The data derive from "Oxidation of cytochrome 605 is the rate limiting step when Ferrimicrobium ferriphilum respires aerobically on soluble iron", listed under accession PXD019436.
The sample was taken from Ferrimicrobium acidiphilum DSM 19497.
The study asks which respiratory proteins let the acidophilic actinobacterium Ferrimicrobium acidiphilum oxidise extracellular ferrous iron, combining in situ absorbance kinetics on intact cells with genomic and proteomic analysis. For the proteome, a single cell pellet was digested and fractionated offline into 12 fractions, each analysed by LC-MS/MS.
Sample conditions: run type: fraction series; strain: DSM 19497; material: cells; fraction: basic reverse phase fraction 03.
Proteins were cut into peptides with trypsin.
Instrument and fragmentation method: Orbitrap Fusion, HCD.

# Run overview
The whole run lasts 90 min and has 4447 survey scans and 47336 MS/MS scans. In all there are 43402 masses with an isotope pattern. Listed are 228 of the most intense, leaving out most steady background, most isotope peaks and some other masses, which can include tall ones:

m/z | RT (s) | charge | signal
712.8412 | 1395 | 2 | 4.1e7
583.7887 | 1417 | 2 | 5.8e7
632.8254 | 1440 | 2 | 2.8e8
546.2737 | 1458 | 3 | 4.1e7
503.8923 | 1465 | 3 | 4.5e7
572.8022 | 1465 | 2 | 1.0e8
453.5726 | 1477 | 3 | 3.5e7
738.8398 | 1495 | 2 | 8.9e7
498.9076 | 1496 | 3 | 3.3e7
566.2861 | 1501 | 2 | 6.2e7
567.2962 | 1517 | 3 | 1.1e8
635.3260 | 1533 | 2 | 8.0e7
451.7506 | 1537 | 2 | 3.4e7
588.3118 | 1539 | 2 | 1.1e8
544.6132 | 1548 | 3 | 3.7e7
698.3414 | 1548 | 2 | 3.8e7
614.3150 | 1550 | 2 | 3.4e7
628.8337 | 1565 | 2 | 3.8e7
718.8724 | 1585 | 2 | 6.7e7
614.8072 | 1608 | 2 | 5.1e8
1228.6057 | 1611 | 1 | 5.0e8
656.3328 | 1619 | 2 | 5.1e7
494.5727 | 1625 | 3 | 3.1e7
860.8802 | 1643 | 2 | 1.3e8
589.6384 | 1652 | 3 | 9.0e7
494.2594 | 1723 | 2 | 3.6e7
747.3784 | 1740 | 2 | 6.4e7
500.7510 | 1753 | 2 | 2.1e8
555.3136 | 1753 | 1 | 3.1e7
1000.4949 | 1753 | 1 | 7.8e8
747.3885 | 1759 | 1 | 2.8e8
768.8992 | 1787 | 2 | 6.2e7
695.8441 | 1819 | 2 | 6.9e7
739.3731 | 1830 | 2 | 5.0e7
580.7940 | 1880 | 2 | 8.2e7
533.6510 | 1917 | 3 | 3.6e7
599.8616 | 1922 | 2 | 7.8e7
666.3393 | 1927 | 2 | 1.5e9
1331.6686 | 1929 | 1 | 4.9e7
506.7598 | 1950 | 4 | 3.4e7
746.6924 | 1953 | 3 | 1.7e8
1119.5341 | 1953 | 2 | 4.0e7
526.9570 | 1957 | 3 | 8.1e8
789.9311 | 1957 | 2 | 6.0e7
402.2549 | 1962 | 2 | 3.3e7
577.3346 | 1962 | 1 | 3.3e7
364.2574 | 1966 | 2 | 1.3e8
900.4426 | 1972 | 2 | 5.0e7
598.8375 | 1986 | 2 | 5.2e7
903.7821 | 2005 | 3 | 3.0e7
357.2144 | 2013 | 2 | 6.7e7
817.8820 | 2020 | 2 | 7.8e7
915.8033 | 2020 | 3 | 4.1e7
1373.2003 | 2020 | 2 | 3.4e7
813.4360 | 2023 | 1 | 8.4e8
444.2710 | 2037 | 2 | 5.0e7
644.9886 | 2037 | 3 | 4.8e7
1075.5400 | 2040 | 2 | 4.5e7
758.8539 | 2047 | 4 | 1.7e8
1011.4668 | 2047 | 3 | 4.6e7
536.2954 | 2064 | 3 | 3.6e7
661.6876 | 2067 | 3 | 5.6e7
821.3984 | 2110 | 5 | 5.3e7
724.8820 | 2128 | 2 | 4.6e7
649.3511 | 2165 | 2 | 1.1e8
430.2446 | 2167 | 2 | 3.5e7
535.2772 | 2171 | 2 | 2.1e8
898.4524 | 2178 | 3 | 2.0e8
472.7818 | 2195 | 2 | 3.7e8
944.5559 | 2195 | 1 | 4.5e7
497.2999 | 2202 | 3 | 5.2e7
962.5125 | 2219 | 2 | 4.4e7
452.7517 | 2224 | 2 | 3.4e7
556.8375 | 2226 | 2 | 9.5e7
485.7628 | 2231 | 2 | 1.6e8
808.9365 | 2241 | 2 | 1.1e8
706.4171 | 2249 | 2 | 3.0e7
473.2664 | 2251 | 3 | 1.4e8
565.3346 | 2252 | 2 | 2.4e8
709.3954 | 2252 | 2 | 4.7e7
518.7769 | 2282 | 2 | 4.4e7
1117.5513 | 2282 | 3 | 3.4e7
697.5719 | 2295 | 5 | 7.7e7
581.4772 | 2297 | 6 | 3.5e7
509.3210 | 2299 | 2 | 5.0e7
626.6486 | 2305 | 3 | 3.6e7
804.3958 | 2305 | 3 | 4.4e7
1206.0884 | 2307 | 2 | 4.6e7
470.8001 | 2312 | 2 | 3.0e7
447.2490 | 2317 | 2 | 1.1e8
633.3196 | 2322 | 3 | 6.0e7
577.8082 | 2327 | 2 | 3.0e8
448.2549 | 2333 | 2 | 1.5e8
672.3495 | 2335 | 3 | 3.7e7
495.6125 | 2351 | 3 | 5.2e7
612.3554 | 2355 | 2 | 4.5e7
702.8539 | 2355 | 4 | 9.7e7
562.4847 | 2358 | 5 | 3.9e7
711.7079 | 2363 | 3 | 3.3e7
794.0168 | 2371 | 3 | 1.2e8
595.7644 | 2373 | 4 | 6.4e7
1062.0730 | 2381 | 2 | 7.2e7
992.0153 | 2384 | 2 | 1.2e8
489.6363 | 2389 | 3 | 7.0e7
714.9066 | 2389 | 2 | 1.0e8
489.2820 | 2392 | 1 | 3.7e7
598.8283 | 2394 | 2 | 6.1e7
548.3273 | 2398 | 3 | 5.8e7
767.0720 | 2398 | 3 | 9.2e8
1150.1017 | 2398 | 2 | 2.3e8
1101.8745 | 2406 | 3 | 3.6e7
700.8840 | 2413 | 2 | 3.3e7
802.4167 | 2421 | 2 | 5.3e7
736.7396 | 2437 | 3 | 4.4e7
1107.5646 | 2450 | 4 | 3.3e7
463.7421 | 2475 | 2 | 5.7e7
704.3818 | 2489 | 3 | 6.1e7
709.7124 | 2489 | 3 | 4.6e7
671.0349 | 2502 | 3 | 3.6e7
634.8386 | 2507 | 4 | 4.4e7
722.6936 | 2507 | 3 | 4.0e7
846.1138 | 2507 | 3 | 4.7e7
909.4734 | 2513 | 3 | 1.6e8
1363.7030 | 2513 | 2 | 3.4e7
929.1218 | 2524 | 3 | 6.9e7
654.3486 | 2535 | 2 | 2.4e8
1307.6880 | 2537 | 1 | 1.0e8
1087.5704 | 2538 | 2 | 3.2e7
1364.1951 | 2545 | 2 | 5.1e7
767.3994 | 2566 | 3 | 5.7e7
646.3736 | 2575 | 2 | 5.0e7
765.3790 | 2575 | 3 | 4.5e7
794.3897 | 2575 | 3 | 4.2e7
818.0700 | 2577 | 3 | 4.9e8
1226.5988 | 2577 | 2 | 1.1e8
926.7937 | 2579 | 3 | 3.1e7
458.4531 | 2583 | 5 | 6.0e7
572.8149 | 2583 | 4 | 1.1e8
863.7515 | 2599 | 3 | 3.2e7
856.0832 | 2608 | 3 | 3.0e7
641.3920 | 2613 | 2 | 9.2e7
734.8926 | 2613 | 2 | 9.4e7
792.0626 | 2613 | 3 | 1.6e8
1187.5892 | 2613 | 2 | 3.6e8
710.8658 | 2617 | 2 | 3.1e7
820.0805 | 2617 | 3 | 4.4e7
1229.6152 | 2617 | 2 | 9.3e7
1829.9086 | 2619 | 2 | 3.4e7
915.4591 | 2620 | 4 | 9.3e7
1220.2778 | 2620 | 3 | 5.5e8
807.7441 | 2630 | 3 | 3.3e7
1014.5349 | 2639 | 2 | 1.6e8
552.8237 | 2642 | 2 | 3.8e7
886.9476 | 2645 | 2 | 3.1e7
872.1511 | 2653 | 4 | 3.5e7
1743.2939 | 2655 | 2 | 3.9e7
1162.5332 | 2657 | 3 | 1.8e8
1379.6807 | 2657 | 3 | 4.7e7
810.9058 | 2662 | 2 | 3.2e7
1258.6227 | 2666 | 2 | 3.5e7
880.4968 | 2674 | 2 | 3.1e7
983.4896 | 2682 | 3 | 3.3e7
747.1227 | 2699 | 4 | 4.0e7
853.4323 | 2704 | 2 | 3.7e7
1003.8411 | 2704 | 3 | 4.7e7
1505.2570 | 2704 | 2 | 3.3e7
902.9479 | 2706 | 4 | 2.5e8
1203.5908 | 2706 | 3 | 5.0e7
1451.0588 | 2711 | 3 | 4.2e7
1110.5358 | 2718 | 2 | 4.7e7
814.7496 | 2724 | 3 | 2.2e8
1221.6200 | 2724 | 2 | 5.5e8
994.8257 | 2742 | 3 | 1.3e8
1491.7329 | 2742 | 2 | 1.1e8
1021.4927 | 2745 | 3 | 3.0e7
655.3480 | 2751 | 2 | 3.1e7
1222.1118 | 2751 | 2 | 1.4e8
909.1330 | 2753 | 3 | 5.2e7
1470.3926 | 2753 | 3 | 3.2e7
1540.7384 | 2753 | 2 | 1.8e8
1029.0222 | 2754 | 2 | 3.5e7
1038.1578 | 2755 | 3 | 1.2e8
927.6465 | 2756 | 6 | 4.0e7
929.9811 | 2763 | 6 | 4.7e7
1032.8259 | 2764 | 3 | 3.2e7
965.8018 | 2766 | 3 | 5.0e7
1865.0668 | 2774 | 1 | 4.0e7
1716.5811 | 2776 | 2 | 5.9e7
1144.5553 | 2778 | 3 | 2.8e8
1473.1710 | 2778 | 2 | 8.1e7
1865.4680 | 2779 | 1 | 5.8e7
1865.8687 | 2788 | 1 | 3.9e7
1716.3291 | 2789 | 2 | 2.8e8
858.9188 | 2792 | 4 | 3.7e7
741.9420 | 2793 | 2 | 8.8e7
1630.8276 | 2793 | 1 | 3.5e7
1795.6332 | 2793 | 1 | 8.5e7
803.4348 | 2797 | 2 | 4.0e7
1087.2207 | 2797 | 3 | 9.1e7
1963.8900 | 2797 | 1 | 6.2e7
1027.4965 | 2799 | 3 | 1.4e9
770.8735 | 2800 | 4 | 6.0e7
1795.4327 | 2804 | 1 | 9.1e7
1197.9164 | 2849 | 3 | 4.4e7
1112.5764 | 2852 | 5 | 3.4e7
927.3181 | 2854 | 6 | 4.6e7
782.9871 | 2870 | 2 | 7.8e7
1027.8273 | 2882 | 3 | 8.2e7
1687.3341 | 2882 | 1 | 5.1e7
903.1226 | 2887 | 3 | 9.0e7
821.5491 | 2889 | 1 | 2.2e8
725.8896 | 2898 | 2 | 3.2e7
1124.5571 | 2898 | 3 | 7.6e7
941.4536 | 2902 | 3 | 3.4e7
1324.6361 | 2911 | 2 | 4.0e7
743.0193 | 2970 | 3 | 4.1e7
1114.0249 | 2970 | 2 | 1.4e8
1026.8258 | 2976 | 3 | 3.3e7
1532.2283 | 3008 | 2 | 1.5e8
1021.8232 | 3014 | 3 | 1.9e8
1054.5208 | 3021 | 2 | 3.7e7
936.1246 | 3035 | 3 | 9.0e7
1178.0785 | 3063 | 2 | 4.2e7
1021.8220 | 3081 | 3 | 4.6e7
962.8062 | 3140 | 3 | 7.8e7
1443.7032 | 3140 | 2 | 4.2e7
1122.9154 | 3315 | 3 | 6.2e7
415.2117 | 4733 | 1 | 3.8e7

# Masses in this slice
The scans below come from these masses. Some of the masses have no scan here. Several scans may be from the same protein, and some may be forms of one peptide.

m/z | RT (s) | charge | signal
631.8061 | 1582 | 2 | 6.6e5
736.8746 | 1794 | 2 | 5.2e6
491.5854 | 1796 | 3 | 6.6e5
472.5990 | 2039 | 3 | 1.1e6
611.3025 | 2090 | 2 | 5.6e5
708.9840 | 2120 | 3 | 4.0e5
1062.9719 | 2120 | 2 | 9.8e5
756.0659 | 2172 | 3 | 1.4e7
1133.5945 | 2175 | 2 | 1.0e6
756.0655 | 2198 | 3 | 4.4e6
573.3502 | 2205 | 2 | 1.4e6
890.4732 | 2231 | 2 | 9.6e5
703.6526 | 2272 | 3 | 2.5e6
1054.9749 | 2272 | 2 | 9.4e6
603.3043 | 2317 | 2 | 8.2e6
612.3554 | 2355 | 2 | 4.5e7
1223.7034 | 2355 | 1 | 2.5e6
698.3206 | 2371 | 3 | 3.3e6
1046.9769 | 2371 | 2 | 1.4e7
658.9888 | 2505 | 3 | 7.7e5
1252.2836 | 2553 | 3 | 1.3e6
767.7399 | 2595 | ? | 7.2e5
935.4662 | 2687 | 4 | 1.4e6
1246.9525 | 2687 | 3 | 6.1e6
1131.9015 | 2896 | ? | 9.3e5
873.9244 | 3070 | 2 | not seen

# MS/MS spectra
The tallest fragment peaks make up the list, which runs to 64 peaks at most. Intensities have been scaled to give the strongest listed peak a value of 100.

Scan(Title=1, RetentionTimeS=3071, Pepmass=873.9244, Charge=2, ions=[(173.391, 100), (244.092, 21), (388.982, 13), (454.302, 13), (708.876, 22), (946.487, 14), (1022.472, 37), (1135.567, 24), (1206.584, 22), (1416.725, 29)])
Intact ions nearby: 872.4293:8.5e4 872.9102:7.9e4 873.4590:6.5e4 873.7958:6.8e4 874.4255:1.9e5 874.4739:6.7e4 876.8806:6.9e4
Best candidate: DQSPLALFYN(deam)TAMFK
Estimated confidence: medium, 80%
Alternative assignments: none close
Source protein: Multiple sugar-binding protein (msmE, A0A0D8FU92), if the peptide is right
Peak labels:
244.09,b2
708.88,y12^2
1022.47,y8
1135.57,y9
1206.58,y10
1416.73,y12

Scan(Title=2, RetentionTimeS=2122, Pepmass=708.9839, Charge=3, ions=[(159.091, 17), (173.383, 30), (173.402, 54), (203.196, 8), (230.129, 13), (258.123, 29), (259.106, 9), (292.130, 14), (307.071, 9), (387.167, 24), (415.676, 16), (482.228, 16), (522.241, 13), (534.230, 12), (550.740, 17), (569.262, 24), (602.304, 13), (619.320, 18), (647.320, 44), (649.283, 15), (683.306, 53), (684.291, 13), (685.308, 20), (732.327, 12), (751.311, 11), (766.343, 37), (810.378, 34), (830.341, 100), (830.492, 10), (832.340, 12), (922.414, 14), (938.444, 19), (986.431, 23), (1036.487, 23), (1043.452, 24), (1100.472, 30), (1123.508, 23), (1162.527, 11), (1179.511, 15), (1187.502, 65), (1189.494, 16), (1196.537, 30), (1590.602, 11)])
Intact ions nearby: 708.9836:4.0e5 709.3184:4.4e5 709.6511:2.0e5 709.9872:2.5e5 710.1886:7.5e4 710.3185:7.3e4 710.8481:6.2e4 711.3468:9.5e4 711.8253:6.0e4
Best candidate: WAEFLYQSGGGVM(ox)NSTM(ox)SK
Estimated confidence: high, 99%
Alternative assignments: none close
Source protein: Multiple sugar-binding protein (msmE, A0A0D8FU92)
Peak labels:
159.09,W immonium
230.13,a2
258.12,b2
259.11,SGGG internal
292.13,YQ internal
387.17,b3
415.68,y7^2
482.23,y4
534.23,b4
550.74,y11^2
569.26,y5
647.32,b5
649.28,y13-H2O^2
683.31,y6
766.34,y7-CH4SO
810.38,b6
830.34,y7
938.44,b7
986.43,y9
1043.45,y10
1100.47,y11
1123.51,y12-CH4SO
1179.51,b11-NH3
1187.50,y12
1196.54,b11

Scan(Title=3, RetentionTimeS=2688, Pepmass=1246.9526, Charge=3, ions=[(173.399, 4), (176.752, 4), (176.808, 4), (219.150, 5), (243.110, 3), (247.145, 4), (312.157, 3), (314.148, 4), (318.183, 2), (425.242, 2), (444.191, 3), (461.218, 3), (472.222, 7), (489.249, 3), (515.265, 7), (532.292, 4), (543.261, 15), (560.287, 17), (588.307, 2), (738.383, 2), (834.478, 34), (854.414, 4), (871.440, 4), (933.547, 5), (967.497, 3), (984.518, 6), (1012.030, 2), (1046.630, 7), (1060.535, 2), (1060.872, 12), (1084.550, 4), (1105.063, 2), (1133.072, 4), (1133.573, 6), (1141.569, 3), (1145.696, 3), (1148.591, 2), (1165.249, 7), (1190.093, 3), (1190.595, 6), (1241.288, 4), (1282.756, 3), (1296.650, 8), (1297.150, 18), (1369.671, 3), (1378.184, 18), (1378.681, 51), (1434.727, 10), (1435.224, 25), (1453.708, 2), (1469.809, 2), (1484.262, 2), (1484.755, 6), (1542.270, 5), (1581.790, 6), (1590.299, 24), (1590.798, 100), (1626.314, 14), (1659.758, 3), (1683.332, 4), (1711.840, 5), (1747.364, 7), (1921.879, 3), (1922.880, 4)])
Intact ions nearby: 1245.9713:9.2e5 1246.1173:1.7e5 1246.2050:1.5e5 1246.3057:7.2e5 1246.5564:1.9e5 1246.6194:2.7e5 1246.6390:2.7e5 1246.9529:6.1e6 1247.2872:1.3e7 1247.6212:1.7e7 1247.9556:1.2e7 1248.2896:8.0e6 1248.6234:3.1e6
Best candidate: FVAGNAPDVIYVNNGGESSTFMADHVLVPLNSYIK
Estimated confidence: fairly high, 90%
Alternative assignments: none close
Source protein: Multiple sugar-binding protein (msmE, A0A0D8FU92)
Peak labels:
219.15,a2
243.11,AGN internal
247.15,b2
312.16,PDV internal
314.15,AGNA internal
318.18,b3
425.24,PDVI internal
472.22,b5-NH3
489.25,b5
532.29,a6
543.26,b6-NH3
560.29,b6
588.31,PDVIY internal
834.48,y7
854.41,b9-NH3
871.44,b9
933.55,y8
967.50,b10-NH3
984.52,b10
1046.63,y9
1133.07,y21^2
1133.57,y21^2+i
1145.70,y10
1190.09,y22^2
1190.60,y22^2+i
1241.29,parent-NH3^3
1282.76,y11
1296.65,y24^2
1297.15,y24^2+i
1369.67,y25-NH3^2
1378.18,y25^2
1378.68,y25^2+i
1434.73,y26^2
1435.22,y26^2+i
1484.26,y27^2
1484.76,y27^2+i
1581.79,y29-NH3^2
1590.30,y29^2

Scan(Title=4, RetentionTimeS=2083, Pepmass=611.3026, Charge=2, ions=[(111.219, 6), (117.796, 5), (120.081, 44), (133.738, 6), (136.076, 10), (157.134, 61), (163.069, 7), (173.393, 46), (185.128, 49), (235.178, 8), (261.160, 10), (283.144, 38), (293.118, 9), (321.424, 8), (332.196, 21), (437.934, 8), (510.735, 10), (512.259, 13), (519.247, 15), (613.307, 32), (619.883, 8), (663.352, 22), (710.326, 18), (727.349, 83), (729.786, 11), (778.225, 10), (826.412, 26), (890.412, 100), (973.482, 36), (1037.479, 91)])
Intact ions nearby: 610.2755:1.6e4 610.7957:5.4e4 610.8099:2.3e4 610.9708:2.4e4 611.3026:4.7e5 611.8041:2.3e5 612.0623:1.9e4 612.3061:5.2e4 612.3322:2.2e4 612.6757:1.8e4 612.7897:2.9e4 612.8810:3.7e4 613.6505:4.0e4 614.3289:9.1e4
Best candidate: ALFYNTAM(ox)FK
Estimated confidence: high, 99%
Alternative assignments: none close
Source protein: Multiple sugar-binding protein (msmE, A0A0D8FU92)
Peak labels:
120.08,F immonium
136.08,Y immonium
157.13,a2
185.13,b2
261.16,LF internal
332.20,b3
510.74,y8-NH3^2
512.26,y4
519.25,y8^2
613.31,y5
663.35,y6-CH4SO
710.33,y6-NH3
727.35,y6
826.41,y7-CH4SO
890.41,y7
973.48,y8-CH4SO
1037.48,y8

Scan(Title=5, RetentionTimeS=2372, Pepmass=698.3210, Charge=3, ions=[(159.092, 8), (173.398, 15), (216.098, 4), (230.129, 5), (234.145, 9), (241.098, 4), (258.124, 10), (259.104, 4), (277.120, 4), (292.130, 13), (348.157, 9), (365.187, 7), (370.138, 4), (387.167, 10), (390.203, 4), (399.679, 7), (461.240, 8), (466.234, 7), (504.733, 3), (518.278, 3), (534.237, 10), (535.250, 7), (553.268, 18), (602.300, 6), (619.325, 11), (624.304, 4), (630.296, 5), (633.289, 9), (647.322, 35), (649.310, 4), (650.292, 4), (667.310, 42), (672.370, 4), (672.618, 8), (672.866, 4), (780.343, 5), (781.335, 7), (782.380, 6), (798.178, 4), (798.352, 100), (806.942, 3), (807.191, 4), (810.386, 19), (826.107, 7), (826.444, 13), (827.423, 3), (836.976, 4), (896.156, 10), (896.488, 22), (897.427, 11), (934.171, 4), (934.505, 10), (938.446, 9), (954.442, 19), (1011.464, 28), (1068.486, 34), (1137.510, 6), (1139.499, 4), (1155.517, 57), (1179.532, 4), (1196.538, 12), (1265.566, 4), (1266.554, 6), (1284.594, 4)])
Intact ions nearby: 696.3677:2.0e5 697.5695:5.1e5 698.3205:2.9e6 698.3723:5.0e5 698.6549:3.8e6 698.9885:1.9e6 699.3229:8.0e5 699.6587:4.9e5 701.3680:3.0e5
Compared with scan 2, this peptide measures about 31.99 Da lighter. Shared peaks include that scan's b2, b3, b4, b5, b6, b7 and b11. Shifted by that mass, divided by the ion's charge: that scan's y7 to 798.35, y7^2 to 399.68, y9 to 954.44, y10 to 1011.46, y11 to 1068.49.
Best candidate: WAEFLYQSGGGVMNSTMSK
Estimated confidence: high, 99%
Alternative assignments: none close
Source protein: Multiple sugar-binding protein (msmE, A0A0D8FU92)
Peak labels:
159.09,W immonium
216.10,QS internal
230.13,a2
234.15,y2
258.12,b2
259.10,SGGG internal
277.12,EF internal
292.13,YQ internal
348.16,y3-NH3
365.19,y3
387.17,b3
390.20,EFL internal
399.68,y7^2
461.24,AEFL internal
466.23,y4
534.24,b4
553.27,y5
619.33,a5
633.29,y13-H2O^2
647.32,b5
667.31,y6
780.34,y7-H2O
798.35,y7
810.39,b6
897.43,y8
938.45,b7
954.44,y9
1011.46,y10
1068.49,y11
1137.51,y12-H2O
1155.52,y12
1196.54,b11
1265.57,y13-H2O
1266.55,y13-NH3

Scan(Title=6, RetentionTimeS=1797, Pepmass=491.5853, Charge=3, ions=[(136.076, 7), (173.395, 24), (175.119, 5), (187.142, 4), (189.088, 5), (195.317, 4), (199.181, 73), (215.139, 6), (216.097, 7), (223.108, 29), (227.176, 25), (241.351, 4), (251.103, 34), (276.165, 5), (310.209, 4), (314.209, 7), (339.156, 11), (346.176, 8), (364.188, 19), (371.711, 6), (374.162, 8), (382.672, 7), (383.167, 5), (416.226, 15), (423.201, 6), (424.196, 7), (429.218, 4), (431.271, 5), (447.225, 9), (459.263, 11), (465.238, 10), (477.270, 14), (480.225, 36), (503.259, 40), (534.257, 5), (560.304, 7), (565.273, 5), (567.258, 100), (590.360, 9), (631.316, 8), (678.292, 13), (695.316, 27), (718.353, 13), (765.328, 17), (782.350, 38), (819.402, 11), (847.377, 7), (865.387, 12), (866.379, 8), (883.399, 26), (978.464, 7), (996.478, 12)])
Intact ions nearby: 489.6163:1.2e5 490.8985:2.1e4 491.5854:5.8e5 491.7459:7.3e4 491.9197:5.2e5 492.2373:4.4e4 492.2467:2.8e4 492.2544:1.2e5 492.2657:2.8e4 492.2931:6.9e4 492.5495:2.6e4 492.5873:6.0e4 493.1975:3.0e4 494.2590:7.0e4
Best candidate: LISYLTSQSGM(ox)TR
Estimated confidence: high, 99%
Alternative assignments: none close
Source protein: Multiple sugar-binding protein (msmE, A0A0D8FU92)
Peak labels:
136.08,Y immonium
175.12,y1
189.09,TS internal
199.18,a2
215.14,LT internal
216.10,SQ internal
223.11,SY-CO internal
227.18,b2
251.10,SY internal
276.17,y2
314.21,b3
339.16,y6-H2O^2
346.18,ISY-H2O internal
364.19,ISY internal
382.67,y7-H2O^2
383.17,y7-NH3^2
416.23,y4-CH4SO
423.20,y3
459.26,b4-H2O
465.24,SYLT internal
477.27,b4
480.23,y4
503.26,y5-CH4SO
567.26,y5
590.36,b5
631.32,y6-CH4SO
678.29,y6-NH3
695.32,y6
718.35,y7-CH4SO
765.33,y7-NH3
782.35,y7
819.40,y8-CH4SO
865.39,y8-H2O
866.38,y8-NH3
883.40,y8
978.46,y9-H2O
996.48,y9

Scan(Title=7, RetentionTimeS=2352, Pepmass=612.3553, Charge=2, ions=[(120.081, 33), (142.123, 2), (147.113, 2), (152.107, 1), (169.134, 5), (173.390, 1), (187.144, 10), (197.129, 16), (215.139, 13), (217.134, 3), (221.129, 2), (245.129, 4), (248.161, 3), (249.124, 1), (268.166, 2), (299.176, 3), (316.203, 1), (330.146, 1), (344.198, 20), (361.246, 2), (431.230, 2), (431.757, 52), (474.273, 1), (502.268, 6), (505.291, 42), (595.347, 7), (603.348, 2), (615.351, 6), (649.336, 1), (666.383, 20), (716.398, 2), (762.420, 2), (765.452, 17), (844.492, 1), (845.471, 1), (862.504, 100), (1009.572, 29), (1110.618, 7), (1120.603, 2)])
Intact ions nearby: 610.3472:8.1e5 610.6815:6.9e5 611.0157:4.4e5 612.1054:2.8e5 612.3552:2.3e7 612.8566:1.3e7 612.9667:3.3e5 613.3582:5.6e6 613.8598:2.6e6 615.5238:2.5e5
Best candidate: LTFPVAYAITK
Estimated confidence: high, 99%
Alternative assignments: none close
Source protein: Multiple sugar-binding protein (msmE, A0A0D8FU92)
Peak labels:
120.08,F immonium
147.11,y1
187.14,a2
197.13,b2-H2O
215.14,b2
217.13,FP-CO internal
221.13,TF-CO internal
245.13,FP internal
248.16,y2
249.12,TF internal
268.17,PVA internal
344.20,b3-H2O
361.25,y3
431.23,PVAY internal
431.76,y8^2
502.27,PVAYA internal
505.29,y9^2
595.35,y5
603.35,parent-H2O^2
615.35,PVAYAI internal
666.38,y6
765.45,y7
844.49,y8-H2O
862.50,y8
1009.57,y9
1110.62,y10

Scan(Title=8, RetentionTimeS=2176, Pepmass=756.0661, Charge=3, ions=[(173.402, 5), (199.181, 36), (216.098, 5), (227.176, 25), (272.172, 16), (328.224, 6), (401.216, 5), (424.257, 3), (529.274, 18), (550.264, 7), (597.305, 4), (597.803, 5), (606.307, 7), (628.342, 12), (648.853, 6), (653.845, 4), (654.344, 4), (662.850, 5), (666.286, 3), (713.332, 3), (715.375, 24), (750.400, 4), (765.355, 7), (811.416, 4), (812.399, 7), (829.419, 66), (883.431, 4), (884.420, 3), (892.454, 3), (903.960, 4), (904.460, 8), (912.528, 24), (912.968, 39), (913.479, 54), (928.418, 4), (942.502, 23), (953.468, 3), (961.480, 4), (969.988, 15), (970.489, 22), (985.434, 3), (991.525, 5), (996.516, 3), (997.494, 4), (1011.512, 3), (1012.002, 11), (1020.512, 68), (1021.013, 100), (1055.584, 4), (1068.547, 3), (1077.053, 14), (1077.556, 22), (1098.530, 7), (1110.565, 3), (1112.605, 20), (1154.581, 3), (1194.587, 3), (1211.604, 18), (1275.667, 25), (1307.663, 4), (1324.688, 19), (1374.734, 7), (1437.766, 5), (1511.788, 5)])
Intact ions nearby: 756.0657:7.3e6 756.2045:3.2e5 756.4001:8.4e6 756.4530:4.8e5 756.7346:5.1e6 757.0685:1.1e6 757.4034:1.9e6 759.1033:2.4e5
Best candidate: ILTNPSQ(deam)HVYGLINSVQEPR
Estimated confidence: fairly high, 95%
Alternative assignments: none close
Source protein: Multiple sugar-binding protein (msmE, A0A0D8FU92)
Peak labels:
199.18,a2
216.10,TN internal
227.18,b2
272.17,y2
328.22,b3
401.22,y3
424.26,b4-H2O
529.27,y4
550.26,PSQ(deam)HV internal
597.31,b11-H2O^2
597.80,b11-H2O^2+i
606.31,b11^2
628.34,y5
653.85,b12-H2O^2
654.34,b12-H2O^2+i
662.85,b12^2
715.38,y6
829.42,y7
892.45,b8
903.96,y16-H2O^2
904.46,y16-NH3^2
912.97,y16^2
942.50,y8
961.48,y17-NH3^2
969.99,y17^2
970.49,y17^2+i
991.53,b9
1011.51,y18-H2O^2
1012.00,y18-NH3^2
1020.51,y18^2
1021.01,y18^2+i
1055.58,y9
1068.55,y19-NH3^2
1077.05,y19^2
1077.56,y19^2+i
1112.61,y10
1154.58,b10
1194.59,b11-NH3
1211.60,b11
1275.67,y11
1307.66,b12-NH3
1324.69,b12
1374.73,y12
1437.77,b13
1511.79,y13

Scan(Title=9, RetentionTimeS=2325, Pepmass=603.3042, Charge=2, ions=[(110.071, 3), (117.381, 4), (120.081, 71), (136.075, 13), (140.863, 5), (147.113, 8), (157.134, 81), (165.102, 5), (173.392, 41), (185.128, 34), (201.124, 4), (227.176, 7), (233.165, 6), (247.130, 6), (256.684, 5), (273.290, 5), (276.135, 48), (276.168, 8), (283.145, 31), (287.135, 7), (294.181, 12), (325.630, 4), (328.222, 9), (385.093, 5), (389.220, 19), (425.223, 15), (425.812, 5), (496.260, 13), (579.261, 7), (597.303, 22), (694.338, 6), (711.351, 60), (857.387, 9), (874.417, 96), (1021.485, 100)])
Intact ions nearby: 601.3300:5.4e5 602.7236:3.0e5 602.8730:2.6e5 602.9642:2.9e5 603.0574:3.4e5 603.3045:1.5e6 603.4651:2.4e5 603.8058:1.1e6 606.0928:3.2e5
Against scan 4, the neutral mass is about 16.00 Da lighter. Shared peaks include scan 4's b2. Moved by the same mass: scan 4's y4 to 496.26, y5 to 597.30, y6 to 711.35, y7 to 874.42, y8 to 1021.49.
Best candidate: ALFYNTAMFK
Estimated confidence: high, 99%
Alternative assignments: none close
Source protein: Multiple sugar-binding protein (msmE, A0A0D8FU92)
Peak labels:
120.08,F immonium
136.08,Y immonium
147.11,y1
157.13,a2
185.13,b2
287.14,NTA internal
294.18,y2
425.22,y3
496.26,y4
597.30,y5
711.35,y6
857.39,y7-NH3
874.42,y7
1021.49,y8

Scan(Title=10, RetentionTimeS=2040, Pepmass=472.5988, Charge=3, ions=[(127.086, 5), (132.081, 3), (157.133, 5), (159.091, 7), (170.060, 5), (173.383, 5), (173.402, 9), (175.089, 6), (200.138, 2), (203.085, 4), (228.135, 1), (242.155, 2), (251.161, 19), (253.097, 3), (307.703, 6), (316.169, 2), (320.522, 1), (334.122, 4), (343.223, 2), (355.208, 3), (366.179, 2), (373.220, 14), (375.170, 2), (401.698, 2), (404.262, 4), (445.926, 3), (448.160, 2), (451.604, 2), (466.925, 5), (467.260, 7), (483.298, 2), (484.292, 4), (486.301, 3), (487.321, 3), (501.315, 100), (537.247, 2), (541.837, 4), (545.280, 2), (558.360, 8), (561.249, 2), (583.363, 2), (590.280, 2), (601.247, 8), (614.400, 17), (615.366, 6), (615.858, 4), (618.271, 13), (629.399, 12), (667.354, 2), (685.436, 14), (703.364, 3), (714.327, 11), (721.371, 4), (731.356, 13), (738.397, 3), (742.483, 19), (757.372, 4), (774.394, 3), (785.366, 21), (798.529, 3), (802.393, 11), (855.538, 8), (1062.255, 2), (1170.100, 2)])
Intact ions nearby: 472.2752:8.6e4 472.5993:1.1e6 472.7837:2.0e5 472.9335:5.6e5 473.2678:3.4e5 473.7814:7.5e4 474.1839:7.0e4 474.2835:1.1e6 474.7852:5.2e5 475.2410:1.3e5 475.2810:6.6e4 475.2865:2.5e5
Best candidate: WM(ox)NLGLALPTRK
Estimated confidence: high, 99%
Alternative assignments: none close
Source protein: Multiple sugar-binding protein (msmE, A0A0D8FU92)
Peak labels:
159.09,W immonium
200.14,NL-CO internal
228.14,NL internal
242.16,y4-H2O^2
251.16,y4^2
307.70,y5^2
334.12,b2
343.22,y6^2
355.21,PTR internal
375.17,M(ox)NL internal
404.26,y3
466.93,parent-NH3^3
467.26,parent-NH3^3+i
484.29,y4-NH3
501.32,y4
541.84,y10^2
561.25,b4
590.28,a5
601.25,b5-NH3
614.40,y5
618.27,b5
667.35,b6-CH4SO
685.44,y6
703.36,a6
714.33,b6-NH3
731.36,b6
738.40,b7-CH4SO
774.39,a7
785.37,b7-NH3
802.39,b7
855.54,y8
Apparently also in the isolation window: AMLAAALGVK (2+), giving b2 203.09, b3 316.17, y5 487.32, y6 558.36, y7 629.40, y8 742.48

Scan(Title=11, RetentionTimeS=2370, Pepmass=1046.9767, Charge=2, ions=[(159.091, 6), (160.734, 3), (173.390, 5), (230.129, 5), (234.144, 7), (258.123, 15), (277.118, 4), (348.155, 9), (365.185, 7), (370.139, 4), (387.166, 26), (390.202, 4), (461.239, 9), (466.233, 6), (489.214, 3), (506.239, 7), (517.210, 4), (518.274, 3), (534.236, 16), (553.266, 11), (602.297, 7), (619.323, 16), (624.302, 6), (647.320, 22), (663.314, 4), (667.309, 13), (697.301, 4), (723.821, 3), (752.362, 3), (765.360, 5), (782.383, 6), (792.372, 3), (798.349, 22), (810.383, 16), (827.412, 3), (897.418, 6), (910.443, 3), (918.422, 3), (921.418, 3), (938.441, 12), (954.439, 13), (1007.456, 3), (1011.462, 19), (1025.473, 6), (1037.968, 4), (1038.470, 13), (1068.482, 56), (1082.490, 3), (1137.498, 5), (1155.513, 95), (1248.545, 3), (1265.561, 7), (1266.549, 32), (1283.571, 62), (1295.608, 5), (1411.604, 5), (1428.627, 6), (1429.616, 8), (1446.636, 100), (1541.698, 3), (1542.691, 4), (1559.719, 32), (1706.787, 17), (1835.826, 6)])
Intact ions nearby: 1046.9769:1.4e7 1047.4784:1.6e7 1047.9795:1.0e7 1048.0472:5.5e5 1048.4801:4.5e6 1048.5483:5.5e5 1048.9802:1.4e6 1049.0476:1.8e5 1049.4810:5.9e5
Same neutral mass as scan 5, at another charge and at about the same time. Recurring here: scan 5's y5, y6, y7, y8, y9, y10, y11 and y12.
Best candidate: WAEFLYQSGGGVMNSTMSK
Estimated confidence: high, 98%
Alternative assignments: none close
Source protein: Multiple sugar-binding protein (msmE, A0A0D8FU92)
Peak labels:
159.09,W immonium
230.13,a2
234.14,y2
258.12,b2
277.12,EF internal
348.16,y3-NH3
365.19,y3
387.17,b3
390.20,EFL internal
461.24,AEFL internal
466.23,y4
506.24,a4
534.24,b4
553.27,y5
619.32,a5
647.32,b5
667.31,y6
723.82,y14^2
782.38,a6
792.37,b6-H2O
798.35,y7
810.38,b6
897.42,y8
910.44,a7
918.42,y17^2
921.42,b7-NH3
938.44,b7
954.44,y9
1007.46,b8-H2O
1011.46,y10
1025.47,b8
1037.97,parent-H2O^2
1038.47,parent-NH3^2
1068.48,y11
1082.49,b9
1137.50,y12-H2O
1155.51,y12
1265.56,y13-H2O
1266.55,y13-NH3
1283.57,y13
1295.61,b12
1428.63,y14-H2O
1429.62,y14-NH3
1446.64,y14
1541.70,y15-H2O
1542.69,y15-NH3
1559.72,y15
1706.79,y16
1835.83,y17

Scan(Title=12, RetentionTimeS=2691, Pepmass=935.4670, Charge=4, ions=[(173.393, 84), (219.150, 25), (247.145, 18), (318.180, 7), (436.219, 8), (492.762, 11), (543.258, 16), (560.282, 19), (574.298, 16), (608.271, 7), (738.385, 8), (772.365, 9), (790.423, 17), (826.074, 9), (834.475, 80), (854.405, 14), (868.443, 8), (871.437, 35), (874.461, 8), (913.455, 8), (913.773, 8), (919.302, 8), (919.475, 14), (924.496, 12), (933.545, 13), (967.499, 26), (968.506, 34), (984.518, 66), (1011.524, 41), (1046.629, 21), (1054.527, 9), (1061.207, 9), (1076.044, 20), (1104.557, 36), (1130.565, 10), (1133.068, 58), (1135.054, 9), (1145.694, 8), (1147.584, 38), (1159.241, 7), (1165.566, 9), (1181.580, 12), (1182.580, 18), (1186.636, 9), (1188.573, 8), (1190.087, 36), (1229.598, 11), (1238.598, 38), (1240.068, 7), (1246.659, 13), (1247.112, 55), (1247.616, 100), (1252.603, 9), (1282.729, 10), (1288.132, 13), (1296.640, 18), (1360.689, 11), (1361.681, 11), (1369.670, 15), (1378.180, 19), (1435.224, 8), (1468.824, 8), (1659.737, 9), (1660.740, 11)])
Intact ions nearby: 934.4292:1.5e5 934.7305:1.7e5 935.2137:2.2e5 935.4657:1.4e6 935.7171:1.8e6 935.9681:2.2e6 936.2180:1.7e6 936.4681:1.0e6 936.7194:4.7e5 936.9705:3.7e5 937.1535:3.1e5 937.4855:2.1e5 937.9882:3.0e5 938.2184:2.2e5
The same neutral mass as scan 3, in a different charge state and at about the same time. The peaks in common include scan 3's y7, y8, y9, y10, y21^2, y22^2, y24^2 and y25^2.
Best candidate: FVAGNAPDVIYVNNGGESSTFMADHVLVPLNSYIK
Estimated confidence: high, 99%
Alternative assignments: none close
Source protein: Multiple sugar-binding protein (msmE, A0A0D8FU92)
Peak labels:
219.15,a2
247.15,b2
318.18,b3
543.26,b6-NH3
560.28,b6
772.37,b8
834.48,y7
854.41,b9-NH3
871.44,b9
924.50,y16^2
933.55,y8
967.50,b10-NH3
984.52,b10
1011.52,y18^2
1046.63,y9
1076.04,y19^2
1104.56,y20^2
1130.57,b11-NH3
1133.07,y21^2
1145.69,y10
1147.58,b11
1181.58,y22-NH3^2
1190.09,y22^2
1238.60,y23-NH3^2
1246.66,b12
1247.11,y23^2
1247.62,y23^2+i
1288.13,y24-NH3^2
1296.64,y24^2
1360.69,b13
1361.68,b13+i
1369.67,y25-NH3^2
1378.18,y25^2
1468.82,y13

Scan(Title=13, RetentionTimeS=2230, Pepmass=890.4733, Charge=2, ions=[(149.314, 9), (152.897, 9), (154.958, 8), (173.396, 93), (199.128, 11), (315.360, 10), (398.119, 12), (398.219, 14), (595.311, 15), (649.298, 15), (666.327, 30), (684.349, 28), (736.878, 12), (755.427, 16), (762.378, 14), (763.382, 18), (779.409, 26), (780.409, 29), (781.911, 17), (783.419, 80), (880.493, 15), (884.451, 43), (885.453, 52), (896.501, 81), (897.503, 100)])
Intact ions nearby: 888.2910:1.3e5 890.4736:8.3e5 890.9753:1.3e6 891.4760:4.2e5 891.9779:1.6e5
Best candidate: IHFNTAVLPSGPVNNIS
Estimated confidence: fairly high, 90%
Alternative assignments: none close
Source protein: Multiple sugar-binding protein (msmE, A0A0D8FU92)
Peak labels:
398.22,b3
684.35,b6
755.43,a7
783.42,b7
884.45,y9
896.50,b8

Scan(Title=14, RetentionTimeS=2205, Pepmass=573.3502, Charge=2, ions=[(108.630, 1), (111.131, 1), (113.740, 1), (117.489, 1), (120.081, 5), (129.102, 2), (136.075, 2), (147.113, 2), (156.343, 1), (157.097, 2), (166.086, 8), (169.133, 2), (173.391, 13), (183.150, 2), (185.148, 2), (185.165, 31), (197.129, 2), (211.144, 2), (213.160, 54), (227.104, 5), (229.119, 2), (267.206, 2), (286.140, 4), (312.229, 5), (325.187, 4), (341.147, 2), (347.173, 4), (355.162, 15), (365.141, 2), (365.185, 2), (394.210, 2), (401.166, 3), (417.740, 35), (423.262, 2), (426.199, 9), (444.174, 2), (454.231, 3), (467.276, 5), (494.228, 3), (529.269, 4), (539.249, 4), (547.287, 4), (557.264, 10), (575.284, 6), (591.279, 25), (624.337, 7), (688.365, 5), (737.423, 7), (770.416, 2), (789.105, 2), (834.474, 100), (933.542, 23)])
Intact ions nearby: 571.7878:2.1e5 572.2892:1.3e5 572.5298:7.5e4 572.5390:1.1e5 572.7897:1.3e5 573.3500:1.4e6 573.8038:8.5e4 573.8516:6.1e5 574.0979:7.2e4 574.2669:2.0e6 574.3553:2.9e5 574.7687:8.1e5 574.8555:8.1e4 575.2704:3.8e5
Best candidate: VLVPLNSYIK
Estimated confidence: high, 99%
Alternative assignments: none close
Source protein: Multiple sugar-binding protein (msmE, A0A0D8FU92)
Peak labels:
129.10,y1-H2O
136.08,Y immonium
147.11,y1
169.13,VP-CO internal
183.15,PL-CO internal
185.17,a2
197.13,VP internal
211.14,PL internal
213.16,b2
312.23,b3
325.19,PLN internal
417.74,y7^2
423.26,y3
467.28,y8^2
575.28,PLNSY internal
624.34,y5
688.37,PLNSYI internal
737.42,y6
834.47,y7
933.54,y8

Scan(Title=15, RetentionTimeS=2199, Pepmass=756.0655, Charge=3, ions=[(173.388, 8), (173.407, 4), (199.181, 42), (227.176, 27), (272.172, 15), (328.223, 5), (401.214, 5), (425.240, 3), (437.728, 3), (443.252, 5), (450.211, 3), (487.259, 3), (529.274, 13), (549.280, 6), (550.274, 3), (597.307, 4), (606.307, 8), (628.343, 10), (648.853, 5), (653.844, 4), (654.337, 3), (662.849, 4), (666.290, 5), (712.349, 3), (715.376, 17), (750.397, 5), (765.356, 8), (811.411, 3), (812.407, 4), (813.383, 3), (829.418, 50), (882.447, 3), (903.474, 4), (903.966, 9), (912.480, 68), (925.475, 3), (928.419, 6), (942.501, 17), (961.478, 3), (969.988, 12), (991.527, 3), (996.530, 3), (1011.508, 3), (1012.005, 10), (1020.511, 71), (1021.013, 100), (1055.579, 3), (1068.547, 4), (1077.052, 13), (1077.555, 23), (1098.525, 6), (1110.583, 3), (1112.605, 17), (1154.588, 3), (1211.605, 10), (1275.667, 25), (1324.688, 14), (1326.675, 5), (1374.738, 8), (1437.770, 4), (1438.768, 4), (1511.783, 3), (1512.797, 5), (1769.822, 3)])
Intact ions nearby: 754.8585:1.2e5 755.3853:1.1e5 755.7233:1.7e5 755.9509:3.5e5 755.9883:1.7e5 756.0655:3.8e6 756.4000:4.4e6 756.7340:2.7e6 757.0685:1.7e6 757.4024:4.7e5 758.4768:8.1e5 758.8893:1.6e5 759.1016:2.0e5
Same precursor as scan 8 and at about the same time. A modification may sit on another residue here, which would move the fragments between the two sites. Shared peaks include that scan's y9, y10, y11, y12, y13, y17^2, y18^2 and y19^2.
Best candidate: ILTN(deam)PSQHVYGLINSVQEPR
Estimated confidence: high, 99%
Alternative assignments: none close
Source protein: Multiple sugar-binding protein (msmE, A0A0D8FU92)
Peak labels:
199.18,a2
227.18,b2
272.17,y2
328.22,b3
401.21,y3
425.24,b4-H2O
437.73,b8-H2O^2
443.25,b4
450.21,PSQH internal
487.26,b9-H2O^2
529.27,y4
549.28,PSQHV internal
597.31,b11-H2O^2
606.31,b11^2
628.34,y5
653.84,b12-H2O^2
654.34,b12-NH3^2
662.85,b12^2
715.38,y6
750.40,parent-NH3^3
811.41,y7-H2O
829.42,y7
903.47,y16-H2O^2
903.97,y16-NH3^2
912.48,y16^2
925.48,y8-NH3
942.50,y8
961.48,y17-NH3^2
969.99,y17^2
991.53,b9
1011.51,y18-H2O^2
1012.01,y18-NH3^2
1020.51,y18^2
1021.01,y18^2+i
1055.58,y9
1068.55,y19-NH3^2
1077.05,y19^2
1077.56,y19^2+i
1112.61,y10
1154.59,b10
1211.61,b11
1275.67,y11
1324.69,b12
1374.74,y12
1437.77,b13
1438.77,b13+i
1511.78,y13
1512.80,y13+i

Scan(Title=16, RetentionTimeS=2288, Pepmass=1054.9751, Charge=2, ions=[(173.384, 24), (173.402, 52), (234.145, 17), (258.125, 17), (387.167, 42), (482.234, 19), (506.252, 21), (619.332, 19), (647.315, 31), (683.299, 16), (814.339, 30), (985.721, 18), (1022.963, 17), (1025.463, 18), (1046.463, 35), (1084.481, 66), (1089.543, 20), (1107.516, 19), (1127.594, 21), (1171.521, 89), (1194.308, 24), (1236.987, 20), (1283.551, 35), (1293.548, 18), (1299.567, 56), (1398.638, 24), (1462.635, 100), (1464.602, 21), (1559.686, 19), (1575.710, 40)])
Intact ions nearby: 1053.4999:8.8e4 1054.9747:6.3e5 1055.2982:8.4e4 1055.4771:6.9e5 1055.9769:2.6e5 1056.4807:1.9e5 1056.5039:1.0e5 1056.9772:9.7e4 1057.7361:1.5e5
Compared with scan 2, this peptide measures about 15.99 Da lighter. The peaks in common include that scan's b2, b3, b5, y4 and y6. Moved by the same mass: that scan's y7 to 814.34, y11 to 1084.48, y12 to 1171.52.
Best candidate: WAEFLYQSGGGVMNSTM(ox)SK
Estimated confidence: fairly high, 95%
Alternative assignments: none close
Source protein: Multiple sugar-binding protein (msmE, A0A0D8FU92)
Peak labels:
234.15,y2
258.13,b2
387.17,b3
482.23,y4
647.32,b5
683.30,y6
814.34,y7
1025.46,b8
1046.46,parent-NH3^2
1084.48,y11
1107.52,y12-CH4SO
1171.52,y12
1299.57,y13
1398.64,y14-CH4SO
1462.64,y14
1575.71,y15

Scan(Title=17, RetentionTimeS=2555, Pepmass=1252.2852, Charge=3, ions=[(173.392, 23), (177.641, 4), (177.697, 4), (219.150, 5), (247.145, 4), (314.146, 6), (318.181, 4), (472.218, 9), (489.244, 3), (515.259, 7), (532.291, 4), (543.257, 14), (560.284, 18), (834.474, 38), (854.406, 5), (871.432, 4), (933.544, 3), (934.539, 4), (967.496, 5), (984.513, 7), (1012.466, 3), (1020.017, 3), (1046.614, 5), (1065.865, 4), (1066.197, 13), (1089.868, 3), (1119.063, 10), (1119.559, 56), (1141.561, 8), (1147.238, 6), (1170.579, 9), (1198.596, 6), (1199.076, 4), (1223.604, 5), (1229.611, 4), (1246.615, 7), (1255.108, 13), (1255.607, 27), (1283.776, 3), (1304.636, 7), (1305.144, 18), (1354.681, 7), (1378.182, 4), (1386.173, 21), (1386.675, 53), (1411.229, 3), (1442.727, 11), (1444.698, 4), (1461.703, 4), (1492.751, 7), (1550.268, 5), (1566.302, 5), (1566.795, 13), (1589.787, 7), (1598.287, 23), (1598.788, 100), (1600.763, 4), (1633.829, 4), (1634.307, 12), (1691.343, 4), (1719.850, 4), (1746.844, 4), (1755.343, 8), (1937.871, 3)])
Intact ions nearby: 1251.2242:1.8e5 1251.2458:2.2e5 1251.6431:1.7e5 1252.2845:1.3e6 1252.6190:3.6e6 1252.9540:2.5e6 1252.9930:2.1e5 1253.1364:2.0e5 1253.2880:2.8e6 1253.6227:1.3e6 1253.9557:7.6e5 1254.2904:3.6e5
Compared with scan 12, this peptide measures about 15.99 Da heavier. Recurring here: scan 12's b2, b3, b6, b9, b10, y7, y8 and y9. Shifted by that mass, divided by the ion's charge: scan 12's y23^2 to 1255.11, y24^2 to 1304.64, y25^2 to 1386.17.
Best candidate: FVAGNAPDVIYVNNGGESSTFM(ox)ADHVLVPLNSYIK
Estimated confidence: fairly high, 90%
Alternative assignments: none close
Source protein: Multiple sugar-binding protein (msmE, A0A0D8FU92)
Peak labels:
219.15,a2
247.15,b2
314.15,AGNA internal
318.18,b3
472.22,b5-NH3
489.24,b5
532.29,a6
543.26,b6-NH3
560.28,b6
834.47,y7
854.41,b9-NH3
871.43,b9
933.54,y8
967.50,b10-NH3
984.51,b10
1046.61,y9
1229.61,b12-NH3
1246.62,parent-NH3^3
1255.11,y23^2
1255.61,y23^2+i
1304.64,y24^2
1305.14,y24^2+i
1386.17,y25^2
1386.68,y25^2+i
1442.73,y26^2
1589.79,y29-NH3^2
1598.29,y29^2
1633.83,y30^2

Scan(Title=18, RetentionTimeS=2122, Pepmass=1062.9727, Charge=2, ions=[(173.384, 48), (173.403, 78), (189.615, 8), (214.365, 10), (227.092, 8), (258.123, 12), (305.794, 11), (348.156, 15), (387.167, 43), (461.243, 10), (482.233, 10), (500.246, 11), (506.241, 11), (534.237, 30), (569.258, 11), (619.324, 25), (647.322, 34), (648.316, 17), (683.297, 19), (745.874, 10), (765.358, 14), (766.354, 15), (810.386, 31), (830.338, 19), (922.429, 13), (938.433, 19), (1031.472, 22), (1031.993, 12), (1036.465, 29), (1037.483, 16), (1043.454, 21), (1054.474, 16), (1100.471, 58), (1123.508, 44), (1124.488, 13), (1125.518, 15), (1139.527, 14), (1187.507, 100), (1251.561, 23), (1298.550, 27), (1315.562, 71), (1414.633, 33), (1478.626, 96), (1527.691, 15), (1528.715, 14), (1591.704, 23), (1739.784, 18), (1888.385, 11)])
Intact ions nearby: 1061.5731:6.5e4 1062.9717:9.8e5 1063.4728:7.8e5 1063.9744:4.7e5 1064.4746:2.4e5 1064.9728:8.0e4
The same neutral mass as scan 2, in a different charge state and at about the same time. Recurring here: that scan's b7, y4, y5, y6, y7, y10, y11 and y12.
Best candidate: WAEFLYQSGGGVM(ox)NSTM(ox)SK
Estimated confidence: high, 99%
Alternative assignments: none close
Source protein: Multiple sugar-binding protein (msmE, A0A0D8FU92)
Peak labels:
258.12,b2
348.16,AEF internal
387.17,b3
461.24,AEFL internal
482.23,y4
506.24,a4
534.24,b4
569.26,y5
619.32,a5
647.32,b5
683.30,y6
810.39,b6
830.34,y7
922.43,y9-CH4SO
938.43,b7
1043.45,y10
1054.47,parent-NH3^2
1100.47,y11
1123.51,y12-CH4SO
1139.53,b10
1187.51,y12
1251.56,y13-CH4SO
1298.55,y13-NH3
1315.56,y13
1414.63,y14-CH4SO
1478.63,y14
1591.70,y15

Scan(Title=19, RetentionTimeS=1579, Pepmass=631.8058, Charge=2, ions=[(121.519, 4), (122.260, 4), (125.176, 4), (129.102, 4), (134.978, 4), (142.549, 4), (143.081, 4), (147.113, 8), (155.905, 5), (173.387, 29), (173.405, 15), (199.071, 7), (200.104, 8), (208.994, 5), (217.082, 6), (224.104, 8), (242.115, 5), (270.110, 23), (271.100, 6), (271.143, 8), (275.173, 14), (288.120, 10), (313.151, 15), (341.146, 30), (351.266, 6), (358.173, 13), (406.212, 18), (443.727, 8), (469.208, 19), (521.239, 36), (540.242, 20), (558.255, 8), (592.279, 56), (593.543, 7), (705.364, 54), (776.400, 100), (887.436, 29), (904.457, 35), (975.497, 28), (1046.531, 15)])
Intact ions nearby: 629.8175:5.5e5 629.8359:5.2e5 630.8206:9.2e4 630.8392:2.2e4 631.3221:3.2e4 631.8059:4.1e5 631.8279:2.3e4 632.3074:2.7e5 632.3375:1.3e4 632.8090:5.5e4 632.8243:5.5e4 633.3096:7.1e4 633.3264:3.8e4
Best candidate: ESAAQALAN(deam)MQK
Estimated confidence: high, 98%
Alternative assignments: none close
Source protein: Multiple sugar-binding protein (msmE, A0A0D8FU92)
Peak labels:
129.10,y1-H2O
143.08,AA internal
147.11,y1
199.07,b2-H2O
200.10,AQ internal
217.08,b2
270.11,b3-H2O
271.14,AAQ internal
275.17,y2
288.12,b3
341.15,b4-H2O
358.17,SAAQ internal
406.21,y3
469.21,b5-H2O
521.24,y4
540.24,b6-H2O
558.26,b6
592.28,y5
705.36,y6
776.40,y7
887.44,y8-NH3
904.46,y8
975.50,y9
1046.53,y10

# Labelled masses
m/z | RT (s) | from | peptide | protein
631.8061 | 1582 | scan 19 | ESAAQALAN(deam)MQK | msmE
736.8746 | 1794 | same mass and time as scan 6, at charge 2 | LISYLTSQSGM(ox)TR | msmE
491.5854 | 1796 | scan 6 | LISYLTSQSGM(ox)TR | msmE
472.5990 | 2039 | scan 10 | WM(ox)NLGLALPTRK | msmE
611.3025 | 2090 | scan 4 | ALFYNTAM(ox)FK | msmE
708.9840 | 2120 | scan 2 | WAEFLYQSGGGVM(ox)NSTM(ox)SK | msmE
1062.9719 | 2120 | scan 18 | WAEFLYQSGGGVM(ox)NSTM(ox)SK | msmE
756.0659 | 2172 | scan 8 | ILTNPSQ(deam)HVYGLINSVQEPR | msmE
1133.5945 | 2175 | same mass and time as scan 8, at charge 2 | ILTNPSQ(deam)HVYGLINSVQEPR | msmE
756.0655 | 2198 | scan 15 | ILTN(deam)PSQHVYGLINSVQEPR | msmE
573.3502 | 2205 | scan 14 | VLVPLNSYIK | msmE
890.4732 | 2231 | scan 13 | IHFNTAVLPSGPVNNIS | msmE
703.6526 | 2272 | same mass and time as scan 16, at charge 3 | WAEFLYQSGGGVMNSTM(ox)SK | msmE
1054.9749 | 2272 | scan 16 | WAEFLYQSGGGVMNSTM(ox)SK | msmE
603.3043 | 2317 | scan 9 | ALFYNTAMFK | msmE
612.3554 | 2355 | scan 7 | LTFPVAYAITK | msmE
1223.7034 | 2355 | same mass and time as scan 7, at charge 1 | LTFPVAYAITK | msmE
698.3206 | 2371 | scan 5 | WAEFLYQSGGGVMNSTMSK | msmE
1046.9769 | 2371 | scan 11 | WAEFLYQSGGGVMNSTMSK | msmE
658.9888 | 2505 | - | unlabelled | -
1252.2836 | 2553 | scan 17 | FVAGNAPDVIYVNNGGESSTFM(ox)ADHVLVPLNSYIK | msmE
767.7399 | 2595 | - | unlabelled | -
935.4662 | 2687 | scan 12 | FVAGNAPDVIYVNNGGESSTFMADHVLVPLNSYIK | msmE
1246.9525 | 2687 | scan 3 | FVAGNAPDVIYVNNGGESSTFMADHVLVPLNSYIK | msmE
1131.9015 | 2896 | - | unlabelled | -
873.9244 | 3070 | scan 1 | DQSPLALFYN(deam)TAMFK (uncertain) | msmE, if the peptide is right

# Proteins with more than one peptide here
- Scans 2, 3, 4, 5, 6, 7, 8, 9, 10, 11, 12, 13, 14, 15, 16, 17, 18 and 19: 10 peptides of Multiple sugar-binding protein (msmE, A0A0D8FU92). These scans cover residues 54-88, 122-131, 151-189, 253-280, 291-315 and 368-379 of its 389 residues. Scan 1 may belong here too.